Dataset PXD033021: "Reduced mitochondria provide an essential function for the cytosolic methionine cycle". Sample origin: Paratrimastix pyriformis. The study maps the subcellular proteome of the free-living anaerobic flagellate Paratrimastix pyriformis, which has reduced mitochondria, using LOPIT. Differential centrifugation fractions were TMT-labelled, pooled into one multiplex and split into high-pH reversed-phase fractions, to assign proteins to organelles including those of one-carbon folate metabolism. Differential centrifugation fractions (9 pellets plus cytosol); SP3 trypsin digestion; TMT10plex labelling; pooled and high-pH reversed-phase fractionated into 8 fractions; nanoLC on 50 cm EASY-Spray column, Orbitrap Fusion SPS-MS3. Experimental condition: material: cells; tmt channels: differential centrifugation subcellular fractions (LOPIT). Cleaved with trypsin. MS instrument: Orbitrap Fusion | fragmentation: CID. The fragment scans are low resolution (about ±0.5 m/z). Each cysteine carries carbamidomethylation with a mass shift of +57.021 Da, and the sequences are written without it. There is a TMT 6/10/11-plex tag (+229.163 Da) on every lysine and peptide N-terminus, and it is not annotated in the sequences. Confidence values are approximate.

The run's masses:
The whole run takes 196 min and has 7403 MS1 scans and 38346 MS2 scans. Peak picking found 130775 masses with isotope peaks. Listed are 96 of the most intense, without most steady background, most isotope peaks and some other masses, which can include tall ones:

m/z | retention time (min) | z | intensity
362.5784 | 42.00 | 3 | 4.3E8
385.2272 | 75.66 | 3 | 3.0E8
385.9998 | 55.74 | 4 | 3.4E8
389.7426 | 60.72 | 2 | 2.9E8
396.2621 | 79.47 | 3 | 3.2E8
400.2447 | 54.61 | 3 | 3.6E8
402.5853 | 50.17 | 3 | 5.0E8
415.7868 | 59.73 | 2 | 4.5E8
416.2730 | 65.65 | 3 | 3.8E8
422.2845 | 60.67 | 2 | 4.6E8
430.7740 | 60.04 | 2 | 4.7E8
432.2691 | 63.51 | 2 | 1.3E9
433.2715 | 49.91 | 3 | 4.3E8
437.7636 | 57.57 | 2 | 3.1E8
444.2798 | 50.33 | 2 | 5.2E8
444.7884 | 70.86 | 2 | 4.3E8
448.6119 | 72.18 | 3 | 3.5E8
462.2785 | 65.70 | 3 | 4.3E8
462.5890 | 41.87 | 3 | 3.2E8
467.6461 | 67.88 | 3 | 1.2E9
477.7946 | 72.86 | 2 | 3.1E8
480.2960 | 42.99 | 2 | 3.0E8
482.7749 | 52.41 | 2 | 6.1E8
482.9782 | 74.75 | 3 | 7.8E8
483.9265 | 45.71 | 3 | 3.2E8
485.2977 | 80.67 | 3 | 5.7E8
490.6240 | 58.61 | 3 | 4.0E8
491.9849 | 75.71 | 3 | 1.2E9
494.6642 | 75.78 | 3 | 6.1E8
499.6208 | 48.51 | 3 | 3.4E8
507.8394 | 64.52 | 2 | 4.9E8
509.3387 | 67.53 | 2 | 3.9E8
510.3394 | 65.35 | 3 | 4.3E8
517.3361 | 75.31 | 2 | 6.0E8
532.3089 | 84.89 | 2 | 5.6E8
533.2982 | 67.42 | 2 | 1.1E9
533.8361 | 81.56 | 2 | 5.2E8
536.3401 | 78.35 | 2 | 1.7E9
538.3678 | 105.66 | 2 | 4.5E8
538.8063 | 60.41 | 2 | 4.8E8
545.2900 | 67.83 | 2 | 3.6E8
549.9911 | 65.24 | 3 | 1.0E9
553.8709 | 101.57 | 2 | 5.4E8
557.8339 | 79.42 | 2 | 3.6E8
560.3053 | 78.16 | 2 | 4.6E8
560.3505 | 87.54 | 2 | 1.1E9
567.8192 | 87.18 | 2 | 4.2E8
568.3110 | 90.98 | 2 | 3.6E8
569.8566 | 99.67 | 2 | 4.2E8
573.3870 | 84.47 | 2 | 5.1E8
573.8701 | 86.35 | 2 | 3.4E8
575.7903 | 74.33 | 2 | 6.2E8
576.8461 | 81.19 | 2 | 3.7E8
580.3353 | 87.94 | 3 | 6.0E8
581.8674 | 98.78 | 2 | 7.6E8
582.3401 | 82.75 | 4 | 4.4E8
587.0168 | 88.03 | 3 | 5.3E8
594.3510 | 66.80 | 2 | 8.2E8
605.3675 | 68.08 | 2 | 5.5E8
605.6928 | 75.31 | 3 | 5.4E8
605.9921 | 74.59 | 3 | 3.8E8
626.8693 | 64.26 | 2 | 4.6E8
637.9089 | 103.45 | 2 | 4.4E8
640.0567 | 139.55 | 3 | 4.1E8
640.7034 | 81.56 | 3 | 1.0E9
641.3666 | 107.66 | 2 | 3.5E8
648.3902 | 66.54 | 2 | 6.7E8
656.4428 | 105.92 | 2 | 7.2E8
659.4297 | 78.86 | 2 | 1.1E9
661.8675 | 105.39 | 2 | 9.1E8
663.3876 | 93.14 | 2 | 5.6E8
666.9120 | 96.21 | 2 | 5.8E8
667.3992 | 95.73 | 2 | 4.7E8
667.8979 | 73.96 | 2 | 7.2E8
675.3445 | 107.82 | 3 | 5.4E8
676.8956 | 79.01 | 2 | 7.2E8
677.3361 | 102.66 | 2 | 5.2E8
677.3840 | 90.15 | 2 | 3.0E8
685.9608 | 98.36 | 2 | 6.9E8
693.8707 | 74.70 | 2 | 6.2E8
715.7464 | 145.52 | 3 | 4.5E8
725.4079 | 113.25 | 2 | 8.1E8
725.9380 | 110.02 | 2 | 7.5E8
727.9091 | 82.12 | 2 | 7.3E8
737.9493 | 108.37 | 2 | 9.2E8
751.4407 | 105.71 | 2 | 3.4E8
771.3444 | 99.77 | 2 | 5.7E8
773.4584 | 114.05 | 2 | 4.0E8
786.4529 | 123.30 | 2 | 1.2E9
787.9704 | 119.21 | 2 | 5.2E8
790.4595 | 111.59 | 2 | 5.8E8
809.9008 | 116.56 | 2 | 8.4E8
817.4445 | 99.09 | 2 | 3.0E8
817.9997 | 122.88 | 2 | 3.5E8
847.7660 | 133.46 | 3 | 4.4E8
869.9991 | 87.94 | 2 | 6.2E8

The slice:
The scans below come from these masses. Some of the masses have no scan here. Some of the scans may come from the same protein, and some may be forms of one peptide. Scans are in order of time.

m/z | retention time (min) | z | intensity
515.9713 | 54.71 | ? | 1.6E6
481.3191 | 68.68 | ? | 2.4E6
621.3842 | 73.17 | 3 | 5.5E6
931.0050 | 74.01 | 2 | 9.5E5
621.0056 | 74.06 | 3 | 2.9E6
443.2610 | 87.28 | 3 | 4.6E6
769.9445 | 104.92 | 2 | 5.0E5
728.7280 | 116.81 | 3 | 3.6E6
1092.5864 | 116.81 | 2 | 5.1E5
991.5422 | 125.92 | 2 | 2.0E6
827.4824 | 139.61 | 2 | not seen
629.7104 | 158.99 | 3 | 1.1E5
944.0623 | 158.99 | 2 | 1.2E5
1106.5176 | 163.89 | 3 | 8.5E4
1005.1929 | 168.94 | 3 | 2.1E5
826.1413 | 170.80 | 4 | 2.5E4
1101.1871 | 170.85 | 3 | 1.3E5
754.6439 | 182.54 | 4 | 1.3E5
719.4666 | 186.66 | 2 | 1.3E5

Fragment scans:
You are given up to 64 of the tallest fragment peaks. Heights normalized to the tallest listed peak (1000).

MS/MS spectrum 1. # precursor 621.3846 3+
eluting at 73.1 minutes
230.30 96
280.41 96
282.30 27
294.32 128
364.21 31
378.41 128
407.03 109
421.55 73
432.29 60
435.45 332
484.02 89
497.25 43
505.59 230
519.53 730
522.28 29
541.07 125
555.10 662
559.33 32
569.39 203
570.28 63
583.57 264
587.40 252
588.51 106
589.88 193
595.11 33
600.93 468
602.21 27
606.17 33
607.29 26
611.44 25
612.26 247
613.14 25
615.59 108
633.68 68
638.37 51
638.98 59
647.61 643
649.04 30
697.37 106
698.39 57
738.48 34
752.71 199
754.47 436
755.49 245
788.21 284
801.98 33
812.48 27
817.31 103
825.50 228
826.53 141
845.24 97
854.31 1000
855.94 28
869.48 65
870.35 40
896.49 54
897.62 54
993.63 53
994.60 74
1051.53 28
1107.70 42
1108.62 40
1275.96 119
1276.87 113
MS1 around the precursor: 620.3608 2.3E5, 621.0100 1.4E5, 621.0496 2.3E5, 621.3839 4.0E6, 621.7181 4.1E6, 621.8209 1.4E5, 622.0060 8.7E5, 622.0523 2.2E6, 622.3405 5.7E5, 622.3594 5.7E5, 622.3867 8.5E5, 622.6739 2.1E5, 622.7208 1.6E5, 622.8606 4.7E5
Peptide: KPAGGPAAGGAPIALR
Reliability: 0.99
Protein: UBR-type domain-containing protein (PAPYR_8638, A0ABQ8UDN7)
Peaks accounted for:
- b7²⁺, 519.53
- b8²⁺, 555.10
- b11²⁺, 647.61
- y8, 754.47
- b5²⁺, 435.45
- b14²⁺, 788.21
- b9²⁺, 583.57
- b1, 587.40
- b10²⁺, 612.26
- y9, 825.50
- y5, 569.39
- b13²⁺, 752.71
- y14²⁺, 589.88
- y9 isotope, 826.53
- b3²⁺, 378.41
- b1²⁺, 294.32
- b4²⁺, 407.03
- precursor-H2O³⁺, 615.59
- b1 isotope, 588.51
- y7, 697.37
- b6²⁺, 484.02
- b5, 869.48
- y5 isotope, 570.28
- y7 isotope, 698.39
- y10, 896.49
- y11, 993.63
- y11²⁺, 497.25
- y13, 1107.70
- b5 isotope, 870.35
- b3-NH3, 738.48
- b4, 812.48

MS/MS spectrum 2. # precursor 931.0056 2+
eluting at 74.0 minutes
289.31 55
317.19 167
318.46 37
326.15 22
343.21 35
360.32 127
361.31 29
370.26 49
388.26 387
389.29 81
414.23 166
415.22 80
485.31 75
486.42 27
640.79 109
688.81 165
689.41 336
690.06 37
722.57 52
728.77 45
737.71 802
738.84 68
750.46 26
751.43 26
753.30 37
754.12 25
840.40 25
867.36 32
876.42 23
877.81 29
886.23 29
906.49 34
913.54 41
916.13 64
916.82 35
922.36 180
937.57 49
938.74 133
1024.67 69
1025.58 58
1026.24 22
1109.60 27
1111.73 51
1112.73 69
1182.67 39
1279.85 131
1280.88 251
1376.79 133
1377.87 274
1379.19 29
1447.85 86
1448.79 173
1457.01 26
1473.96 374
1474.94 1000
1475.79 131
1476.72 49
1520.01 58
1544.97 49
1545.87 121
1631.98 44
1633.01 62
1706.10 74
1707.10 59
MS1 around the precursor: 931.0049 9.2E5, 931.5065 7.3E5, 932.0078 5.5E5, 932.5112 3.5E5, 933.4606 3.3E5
Peptide: SAPPPASSPSPLEAPAR
Reliability: 0.99
Protein: UBR-type domain-containing protein (PAPYR_8638, A0ABQ8UDN7)
Peaks accounted for:
- y15²⁺, 737.71
- b2, 388.26
- y15, 1473.96
- precursor-H2O²⁺, 922.36
- b1, 317.19
- y4, 414.23
- y14²⁺, 688.81
- y14, 1376.79
- y13, 1279.85
- a2, 360.32
- y13²⁺, 640.79
- b13, 1447.85
- b2 isotope, 389.29
- b3, 485.31
- y10, 1024.67
- a1, 289.31
- a6, 722.57
- y11, 1111.73
- y16, 1544.97
- y9, 937.57
- b2-H2O, 370.26
- y12, 1182.67
- y3, 343.21
- b8-H2O, 906.49
- b3 isotope, 486.42
- b6, 750.46
- y8, 840.40
- y3-NH3, 326.15

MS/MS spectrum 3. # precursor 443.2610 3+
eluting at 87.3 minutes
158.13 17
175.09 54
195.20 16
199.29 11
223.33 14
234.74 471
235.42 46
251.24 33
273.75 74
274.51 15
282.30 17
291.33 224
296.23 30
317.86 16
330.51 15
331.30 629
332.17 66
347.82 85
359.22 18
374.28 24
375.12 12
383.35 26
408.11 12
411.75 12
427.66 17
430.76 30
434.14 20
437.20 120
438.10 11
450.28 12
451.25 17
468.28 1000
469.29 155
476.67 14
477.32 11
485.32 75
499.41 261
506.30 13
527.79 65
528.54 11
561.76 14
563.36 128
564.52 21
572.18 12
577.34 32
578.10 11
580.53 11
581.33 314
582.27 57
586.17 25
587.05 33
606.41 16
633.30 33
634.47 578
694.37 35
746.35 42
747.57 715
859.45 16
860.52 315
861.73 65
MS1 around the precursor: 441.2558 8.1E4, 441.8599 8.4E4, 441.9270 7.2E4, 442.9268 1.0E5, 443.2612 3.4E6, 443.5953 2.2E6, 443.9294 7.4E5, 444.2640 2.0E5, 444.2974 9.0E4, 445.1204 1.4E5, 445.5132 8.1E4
Peptide: EFGALLHGVR
Reliability: 0.99
Protein: UBR-type domain-containing protein (PAPYR_8638, A0ABQ8UDN7)
Peaks accounted for:
- y4, 468.28
- b5, 747.57
- y3, 331.30
- b4, 634.47
- y4²⁺, 234.74
- b6, 860.52
- y5, 581.33
- b7²⁺, 499.41
- y5²⁺, 291.33
- y4 isotope, 469.29
- b3, 563.36
- precursor-H2O³⁺, 437.20
- y6²⁺, 347.82
- y9²⁺, 485.32
- b8²⁺, 527.79
- y5 isotope, 582.27
- y1, 175.09
- y6, 694.37
- b9²⁺, 577.34
- b6²⁺, 430.76
- y7²⁺, 383.35
- b3 isotope, 564.52

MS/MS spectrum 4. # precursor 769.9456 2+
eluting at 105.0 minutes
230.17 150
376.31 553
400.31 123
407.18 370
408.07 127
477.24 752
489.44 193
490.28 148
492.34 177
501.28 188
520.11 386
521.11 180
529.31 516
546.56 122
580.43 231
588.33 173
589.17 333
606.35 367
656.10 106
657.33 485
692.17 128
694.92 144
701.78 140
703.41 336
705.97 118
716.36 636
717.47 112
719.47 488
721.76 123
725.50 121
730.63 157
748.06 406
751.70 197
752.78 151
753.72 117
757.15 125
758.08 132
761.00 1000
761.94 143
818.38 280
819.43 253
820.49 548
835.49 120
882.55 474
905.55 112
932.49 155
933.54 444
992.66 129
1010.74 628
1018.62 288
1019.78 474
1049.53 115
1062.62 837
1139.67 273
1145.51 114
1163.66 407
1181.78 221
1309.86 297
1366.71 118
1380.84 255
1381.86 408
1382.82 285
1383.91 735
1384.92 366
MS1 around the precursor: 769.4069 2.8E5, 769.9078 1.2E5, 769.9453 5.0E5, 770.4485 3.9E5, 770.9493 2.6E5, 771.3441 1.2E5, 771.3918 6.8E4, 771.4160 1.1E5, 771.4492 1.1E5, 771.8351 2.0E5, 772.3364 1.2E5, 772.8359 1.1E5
Peptide: GLEQYLETK
Reliability: 0.99
Protein: Dynein heavy chain 6 (PAPYR_2510, A0ABQ8UPI7)
Peaks accounted for:
- precursor-H2O²⁺, 761.00
- b7, 1062.62
- y2, 477.24
- y6, 1010.74
- y1, 376.31
- b5, 820.49
- b3, 529.31
- y4, 719.47
- b4, 657.33
- y5, 882.55
- b6, 933.54
- b8, 1163.66
- y3, 606.35
- y7, 1139.67
- a3, 501.28
- y3-H2O, 588.33
- b2, 400.31
- a6, 905.55

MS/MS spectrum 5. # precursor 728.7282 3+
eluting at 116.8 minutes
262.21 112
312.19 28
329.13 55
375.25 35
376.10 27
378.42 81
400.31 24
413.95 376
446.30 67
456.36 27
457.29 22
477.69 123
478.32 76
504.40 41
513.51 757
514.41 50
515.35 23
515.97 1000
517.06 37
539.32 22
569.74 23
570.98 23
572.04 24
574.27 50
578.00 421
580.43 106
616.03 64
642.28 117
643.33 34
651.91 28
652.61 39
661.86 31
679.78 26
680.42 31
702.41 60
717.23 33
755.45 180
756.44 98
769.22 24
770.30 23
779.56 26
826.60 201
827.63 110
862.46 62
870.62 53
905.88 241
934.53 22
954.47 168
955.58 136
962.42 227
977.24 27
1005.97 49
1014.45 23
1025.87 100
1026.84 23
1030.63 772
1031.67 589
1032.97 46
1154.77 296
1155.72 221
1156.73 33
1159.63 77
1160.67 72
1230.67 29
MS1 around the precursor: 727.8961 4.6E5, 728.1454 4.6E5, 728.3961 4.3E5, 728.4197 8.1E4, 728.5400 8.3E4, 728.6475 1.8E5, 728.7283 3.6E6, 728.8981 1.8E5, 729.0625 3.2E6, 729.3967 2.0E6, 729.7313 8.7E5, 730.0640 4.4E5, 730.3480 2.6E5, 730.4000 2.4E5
Peptide: LLGELAQAEPACQQALSR
Reliability: 0.99
Protein: UBR-type domain-containing protein (PAPYR_8638, A0ABQ8UDN7)
Peaks accounted for:
- y9²⁺, 515.97
- y9, 1030.63
- b3, 513.51
- y9 isotope, 1031.67
- b9²⁺, 578.00
- b6²⁺, 413.95
- b9, 1154.77
- b15²⁺, 905.88
- b16²⁺, 962.42
- b9 isotope, 1155.72
- b6, 826.60
- b5, 755.45
- b7, 954.47
- b4, 642.28
- y2, 262.21
- b6 isotope, 827.63
- y10²⁺, 580.43
- b8, 1025.87
- b5 isotope, 756.44
- b5²⁺, 378.42
- y10, 1159.63
- y4, 446.30
- y11²⁺, 616.03
- y7, 862.46
- y6, 702.41
- b3 isotope, 514.41
- y5, 574.27
- y3, 375.25
- b4 isotope, 643.33
- y11, 1230.67
- b2, 456.36
- b8 isotope, 1026.84

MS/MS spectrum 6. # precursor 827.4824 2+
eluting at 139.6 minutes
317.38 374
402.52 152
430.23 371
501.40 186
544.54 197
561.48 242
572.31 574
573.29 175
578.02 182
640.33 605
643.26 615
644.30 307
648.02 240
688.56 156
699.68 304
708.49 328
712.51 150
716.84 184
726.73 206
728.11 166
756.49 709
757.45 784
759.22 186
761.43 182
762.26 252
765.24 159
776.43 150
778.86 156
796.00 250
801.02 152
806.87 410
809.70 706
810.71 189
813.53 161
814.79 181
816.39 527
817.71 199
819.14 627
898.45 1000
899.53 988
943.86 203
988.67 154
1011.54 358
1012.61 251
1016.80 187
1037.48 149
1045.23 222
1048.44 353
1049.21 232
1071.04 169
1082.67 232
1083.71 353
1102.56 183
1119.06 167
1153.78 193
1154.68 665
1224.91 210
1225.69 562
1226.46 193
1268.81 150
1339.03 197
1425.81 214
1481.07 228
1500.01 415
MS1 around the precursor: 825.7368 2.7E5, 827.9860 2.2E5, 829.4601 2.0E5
Peptide: SIAAALPLMGLPDR
Reliability: 0.99
Protein: UBR-type domain-containing protein (PAPYR_8638, A0ABQ8UDN7)
Peaks accounted for:
- y8, 898.45
- b6, 756.49
- b10, 1154.68
- b5, 643.26
- b4, 572.31
- b2, 430.23
- y9, 1011.54
- b5 isotope, 644.30
- y9 isotope, 1012.61
- y10, 1082.67
- b3, 501.40
- b4 isotope, 573.29

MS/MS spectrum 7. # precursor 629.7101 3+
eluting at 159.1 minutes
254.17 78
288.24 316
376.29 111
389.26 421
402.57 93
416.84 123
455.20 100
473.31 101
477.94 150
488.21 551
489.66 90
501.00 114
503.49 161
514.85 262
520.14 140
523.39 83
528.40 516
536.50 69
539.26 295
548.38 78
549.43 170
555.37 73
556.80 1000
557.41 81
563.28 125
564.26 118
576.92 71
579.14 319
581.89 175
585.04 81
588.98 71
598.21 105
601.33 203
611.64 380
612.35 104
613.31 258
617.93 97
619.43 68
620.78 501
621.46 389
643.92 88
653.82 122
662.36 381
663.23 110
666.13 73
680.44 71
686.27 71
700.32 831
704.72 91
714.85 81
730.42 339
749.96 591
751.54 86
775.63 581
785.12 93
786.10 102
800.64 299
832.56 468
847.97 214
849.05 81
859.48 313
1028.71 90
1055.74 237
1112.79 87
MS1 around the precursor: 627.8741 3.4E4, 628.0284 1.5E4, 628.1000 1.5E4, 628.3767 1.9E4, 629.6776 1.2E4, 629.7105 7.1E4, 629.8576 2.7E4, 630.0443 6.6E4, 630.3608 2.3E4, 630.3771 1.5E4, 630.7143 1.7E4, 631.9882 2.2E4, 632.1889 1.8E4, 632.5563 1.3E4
Peptide: GVYILGPVEEIVTLR
Reliability: 0.99
Protein: Dynein heavy chain 6 (PAPYR_2510, A0ABQ8UPI7)
Peaks accounted for:
- y10²⁺, 556.80
- b11²⁺, 700.32
- b12²⁺, 749.96
- b5, 775.63
- y4, 488.21
- y9²⁺, 528.40
- b6, 832.56
- y3, 389.26
- b4, 662.36
- y6, 730.42
- b9²⁺, 579.14
- y2, 288.24
- y7, 859.48
- b13²⁺, 800.64
- b8²⁺, 514.85
- y11²⁺, 613.31
- y9, 1055.74
- b14-H2O²⁺, 847.97
- y5, 601.33
- b3, 549.43
- b4 isotope, 663.23
- b8, 1028.71
- b10²⁺, 643.92
- y10, 1112.79
- y13²⁺, 751.54

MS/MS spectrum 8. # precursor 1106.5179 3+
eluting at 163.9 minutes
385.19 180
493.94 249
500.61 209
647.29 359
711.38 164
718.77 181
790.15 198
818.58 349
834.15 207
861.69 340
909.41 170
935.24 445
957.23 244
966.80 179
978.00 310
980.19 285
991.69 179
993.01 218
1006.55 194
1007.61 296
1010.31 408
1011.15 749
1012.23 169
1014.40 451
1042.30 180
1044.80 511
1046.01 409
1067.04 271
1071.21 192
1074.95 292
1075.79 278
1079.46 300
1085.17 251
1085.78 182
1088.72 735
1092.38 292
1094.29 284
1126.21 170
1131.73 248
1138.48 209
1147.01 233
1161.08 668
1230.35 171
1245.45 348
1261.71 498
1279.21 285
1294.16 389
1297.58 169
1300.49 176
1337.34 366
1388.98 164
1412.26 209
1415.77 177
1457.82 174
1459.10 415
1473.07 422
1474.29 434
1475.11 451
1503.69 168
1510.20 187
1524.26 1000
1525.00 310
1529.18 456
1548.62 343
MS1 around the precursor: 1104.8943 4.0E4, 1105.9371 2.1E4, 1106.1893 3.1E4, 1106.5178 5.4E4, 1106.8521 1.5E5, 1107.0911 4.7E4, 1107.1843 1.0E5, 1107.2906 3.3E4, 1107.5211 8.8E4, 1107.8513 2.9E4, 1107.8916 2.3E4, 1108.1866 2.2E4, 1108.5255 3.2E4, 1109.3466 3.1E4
Peptide: AFLGLSPESPASPM[Oxidation]DDCCLYDVFEVPR
Reliability: 0.90
Protein: UBR-type domain-containing protein (PAPYR_8638, A0ABQ8UDN7)
Peaks accounted for:
- b17²⁺, 1011.15
- b8, 1044.80
- b24²⁺, 1474.29
- y16²⁺, 1010.31
- y22²⁺, 1294.16
- y5, 647.29
- b6, 818.58
- y7, 861.69
- y8-NH3, 1007.61
- y18²⁺, 1094.29
- y18-H2O²⁺, 1085.17
- b9, 1131.73
- y4, 500.61
- y8-H2O, 1006.55
- y15²⁺, 966.80
- y11, 1457.82
- y10, 1297.58

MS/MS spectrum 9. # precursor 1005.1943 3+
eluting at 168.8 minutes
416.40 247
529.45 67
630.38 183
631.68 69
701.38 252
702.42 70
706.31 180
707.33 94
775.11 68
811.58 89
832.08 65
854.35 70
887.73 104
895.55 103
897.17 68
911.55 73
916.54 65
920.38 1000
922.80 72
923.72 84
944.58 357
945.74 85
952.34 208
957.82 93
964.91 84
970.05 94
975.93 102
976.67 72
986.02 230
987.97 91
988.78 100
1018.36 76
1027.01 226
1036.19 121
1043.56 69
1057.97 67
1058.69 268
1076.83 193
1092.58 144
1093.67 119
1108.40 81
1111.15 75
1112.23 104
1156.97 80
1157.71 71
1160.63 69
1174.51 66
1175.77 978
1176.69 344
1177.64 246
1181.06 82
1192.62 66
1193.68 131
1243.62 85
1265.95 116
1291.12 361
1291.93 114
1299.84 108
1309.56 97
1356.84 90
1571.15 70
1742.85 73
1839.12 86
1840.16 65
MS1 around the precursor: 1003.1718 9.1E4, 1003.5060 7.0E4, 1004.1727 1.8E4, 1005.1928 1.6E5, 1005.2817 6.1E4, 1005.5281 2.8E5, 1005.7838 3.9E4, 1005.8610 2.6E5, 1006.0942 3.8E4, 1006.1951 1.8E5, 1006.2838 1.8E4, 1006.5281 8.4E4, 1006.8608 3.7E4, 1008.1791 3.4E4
Peptide: GAQGYPLCVPPEACQLVGWATLLQR
Reliability: 0.99
Protein: UBR-type domain-containing protein (PAPYR_8638, A0ABQ8UDN7)
Peaks accounted for:
- y16²⁺, 920.38
- b9, 1175.77
- b22-H2O²⁺, 1291.12
- y8, 944.58
- b9 isotope, 1176.69
- b8-H2O, 1058.69
- y6, 701.38
- y3, 416.40
- b16²⁺, 986.02
- b8, 1076.83
- y5, 630.38
- b5, 706.31
- b22²⁺, 1299.84
- y7, 887.73
- b5 isotope, 707.33
- y16, 1839.12
- y8 isotope, 945.74
- y10 or b19²⁺, 1156.97
- y6 isotope, 702.42
- y9, 1043.56
- y4, 529.45
- b20²⁺, 1192.62
- b7, 916.54
- y16 isotope, 1840.16

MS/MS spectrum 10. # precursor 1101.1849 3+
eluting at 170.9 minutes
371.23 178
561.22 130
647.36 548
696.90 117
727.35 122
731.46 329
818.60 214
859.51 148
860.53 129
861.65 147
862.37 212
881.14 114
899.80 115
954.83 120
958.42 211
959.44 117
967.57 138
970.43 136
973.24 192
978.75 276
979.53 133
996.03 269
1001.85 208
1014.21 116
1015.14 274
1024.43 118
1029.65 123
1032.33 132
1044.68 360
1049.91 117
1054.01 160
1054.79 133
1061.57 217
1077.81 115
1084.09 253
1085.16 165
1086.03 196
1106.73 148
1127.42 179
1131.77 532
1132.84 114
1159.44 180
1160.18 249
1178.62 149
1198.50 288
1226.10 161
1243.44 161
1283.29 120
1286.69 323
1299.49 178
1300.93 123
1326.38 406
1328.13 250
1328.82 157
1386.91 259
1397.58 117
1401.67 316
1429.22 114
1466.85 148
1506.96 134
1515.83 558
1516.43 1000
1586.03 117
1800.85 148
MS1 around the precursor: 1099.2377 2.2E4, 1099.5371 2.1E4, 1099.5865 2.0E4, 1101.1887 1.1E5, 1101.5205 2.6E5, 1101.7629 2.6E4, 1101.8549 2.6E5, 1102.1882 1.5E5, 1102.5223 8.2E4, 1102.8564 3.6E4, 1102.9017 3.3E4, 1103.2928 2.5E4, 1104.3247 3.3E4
Relative to scan 8, this peptide measures about 16.00 Da lighter. Recurring here: scan 8's b6, b8, b9, y5 and y7. Moved by the same mass, divided by the ion's charge: scan 8's y15²⁺ to 958.42, y16²⁺ to 1001.85, y18²⁺ to 1086.03.
Peptide: AFLGLSPESPASPMDDCCLYDVFEVPR
Reliability: 0.90
Protein: UBR-type domain-containing protein (PAPYR_8638, A0ABQ8UDN7)
Peaks accounted for:
- b25²⁺, 1515.83
- y5, 647.36
- b9, 1131.77
- b8, 1044.68
- b5, 731.46
- b23²⁺, 1401.67
- b12, 1386.91
- b22²⁺, 1328.13
- b6, 818.60
- y15²⁺, 958.42
- y16²⁺, 1001.85
- y18²⁺, 1086.03
- y3, 371.23
- y7, 861.65
- b25-H2O²⁺, 1506.96
- y8, 1024.43
- b9 isotope, 1132.84

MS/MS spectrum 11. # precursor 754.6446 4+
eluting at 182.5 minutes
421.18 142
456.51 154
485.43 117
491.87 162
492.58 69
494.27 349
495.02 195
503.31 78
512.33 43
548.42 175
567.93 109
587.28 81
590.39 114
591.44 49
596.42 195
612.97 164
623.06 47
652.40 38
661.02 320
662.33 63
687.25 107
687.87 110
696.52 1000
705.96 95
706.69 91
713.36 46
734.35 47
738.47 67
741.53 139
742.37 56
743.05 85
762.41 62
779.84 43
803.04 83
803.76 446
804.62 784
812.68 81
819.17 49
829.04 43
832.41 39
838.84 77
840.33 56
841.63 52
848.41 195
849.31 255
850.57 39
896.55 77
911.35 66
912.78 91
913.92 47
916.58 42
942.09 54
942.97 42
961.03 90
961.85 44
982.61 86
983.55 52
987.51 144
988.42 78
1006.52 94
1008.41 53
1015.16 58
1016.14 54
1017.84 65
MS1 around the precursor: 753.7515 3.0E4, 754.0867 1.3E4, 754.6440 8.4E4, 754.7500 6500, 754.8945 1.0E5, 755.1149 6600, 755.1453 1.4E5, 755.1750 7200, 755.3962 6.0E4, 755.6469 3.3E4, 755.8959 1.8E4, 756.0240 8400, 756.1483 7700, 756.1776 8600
Peptide: AVDLLVAALEDATLAEGM[Oxidation]PQTASAEQR
Reliability: 0.99
Protein: UBR-type domain-containing protein (PAPYR_8638, A0ABQ8UDN7)
Peaks accounted for:
- y13²⁺, 696.52
- y15²⁺, 803.76
- y9²⁺, 494.27
- y12²⁺ or y6, 661.02
- y11²⁺, 596.42
- b15²⁺, 848.41
- y9, 987.51
- b5, 741.53
- y5, 590.39
- y10²⁺, 567.93
- y18²⁺, 961.03
- b8, 982.61
- y4, 503.31
- y9 isotope, 988.42
- y17²⁺, 896.55
- y7, 762.41
- b5 isotope, 742.37
- b8 isotope, 983.55
- y5 isotope, 591.44

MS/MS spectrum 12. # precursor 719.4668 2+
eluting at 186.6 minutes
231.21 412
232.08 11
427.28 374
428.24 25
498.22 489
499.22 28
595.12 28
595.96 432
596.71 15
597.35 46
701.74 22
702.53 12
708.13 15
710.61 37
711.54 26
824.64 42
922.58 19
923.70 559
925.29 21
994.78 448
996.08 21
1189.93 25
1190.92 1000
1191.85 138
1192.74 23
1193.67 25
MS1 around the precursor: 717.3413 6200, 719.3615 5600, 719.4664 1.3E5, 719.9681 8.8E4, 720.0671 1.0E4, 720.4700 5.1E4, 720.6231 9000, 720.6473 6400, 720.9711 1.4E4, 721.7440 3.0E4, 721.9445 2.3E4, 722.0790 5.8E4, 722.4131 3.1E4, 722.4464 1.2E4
Peptide: unidentified

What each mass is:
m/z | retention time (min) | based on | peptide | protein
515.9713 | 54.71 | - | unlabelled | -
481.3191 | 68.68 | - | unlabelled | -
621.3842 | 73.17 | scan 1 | KPAGGPAAGGAPIALR | UBR-type domain-containing protein (A0ABQ8UDN7)
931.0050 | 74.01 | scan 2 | SAPPPASSPSPLEAPAR | UBR-type domain-containing protein (A0ABQ8UDN7)
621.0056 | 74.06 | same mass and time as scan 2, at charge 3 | SAPPPASSPSPLEAPAR | UBR-type domain-containing protein (A0ABQ8UDN7)
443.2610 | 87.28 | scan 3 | EFGALLHGVR | UBR-type domain-containing protein (A0ABQ8UDN7)
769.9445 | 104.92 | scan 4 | GLEQYLETK | Dynein heavy chain 6 (A0ABQ8UPI7)
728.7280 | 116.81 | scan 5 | LLGELAQAEPACQQALSR | UBR-type domain-containing protein (A0ABQ8UDN7)
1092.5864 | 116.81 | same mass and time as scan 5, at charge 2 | LLGELAQAEPACQQALSR | UBR-type domain-containing protein (A0ABQ8UDN7)
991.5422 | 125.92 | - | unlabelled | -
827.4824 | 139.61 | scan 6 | SIAAALPLMGLPDR | UBR-type domain-containing protein (A0ABQ8UDN7)
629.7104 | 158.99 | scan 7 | GVYILGPVEEIVTLR | Dynein heavy chain 6 (A0ABQ8UPI7)
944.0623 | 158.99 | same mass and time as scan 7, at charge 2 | GVYILGPVEEIVTLR | Dynein heavy chain 6 (A0ABQ8UPI7)
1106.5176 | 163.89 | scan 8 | AFLGLSPESPASPM[Oxidation]DDCCLYDVFEVPR | UBR-type domain-containing protein (A0ABQ8UDN7)
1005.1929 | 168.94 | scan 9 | GAQGYPLCVPPEACQLVGWATLLQR | UBR-type domain-containing protein (A0ABQ8UDN7)
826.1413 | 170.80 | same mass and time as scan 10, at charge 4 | AFLGLSPESPASPMDDCCLYDVFEVPR | UBR-type domain-containing protein (A0ABQ8UDN7)
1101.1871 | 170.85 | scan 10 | AFLGLSPESPASPMDDCCLYDVFEVPR | UBR-type domain-containing protein (A0ABQ8UDN7)
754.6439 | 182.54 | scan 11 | AVDLLVAALEDATLAEGM[Oxidation]PQTASAEQR | UBR-type domain-containing protein (A0ABQ8UDN7)
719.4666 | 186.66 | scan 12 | unlabelled | -

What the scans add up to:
- Scans 1, 2, 3, 5, 6, 8, 9, 10 and 11: 8 peptides of UBR-type domain-containing protein (PAPYR_8638, A0ABQ8UDN7). These scans cover residues 200-213, 602-626, 811-837, 926-935, 995-1021, 1633-1650, 1693-1709 and 2021-2036 of its 2080 residues.
- Scans 4 and 7: 2 peptides of Dynein heavy chain 6 (PAPYR_2510, A0ABQ8UPI7). These scans cover residues 325-339 and 455-463 of its 604 residues.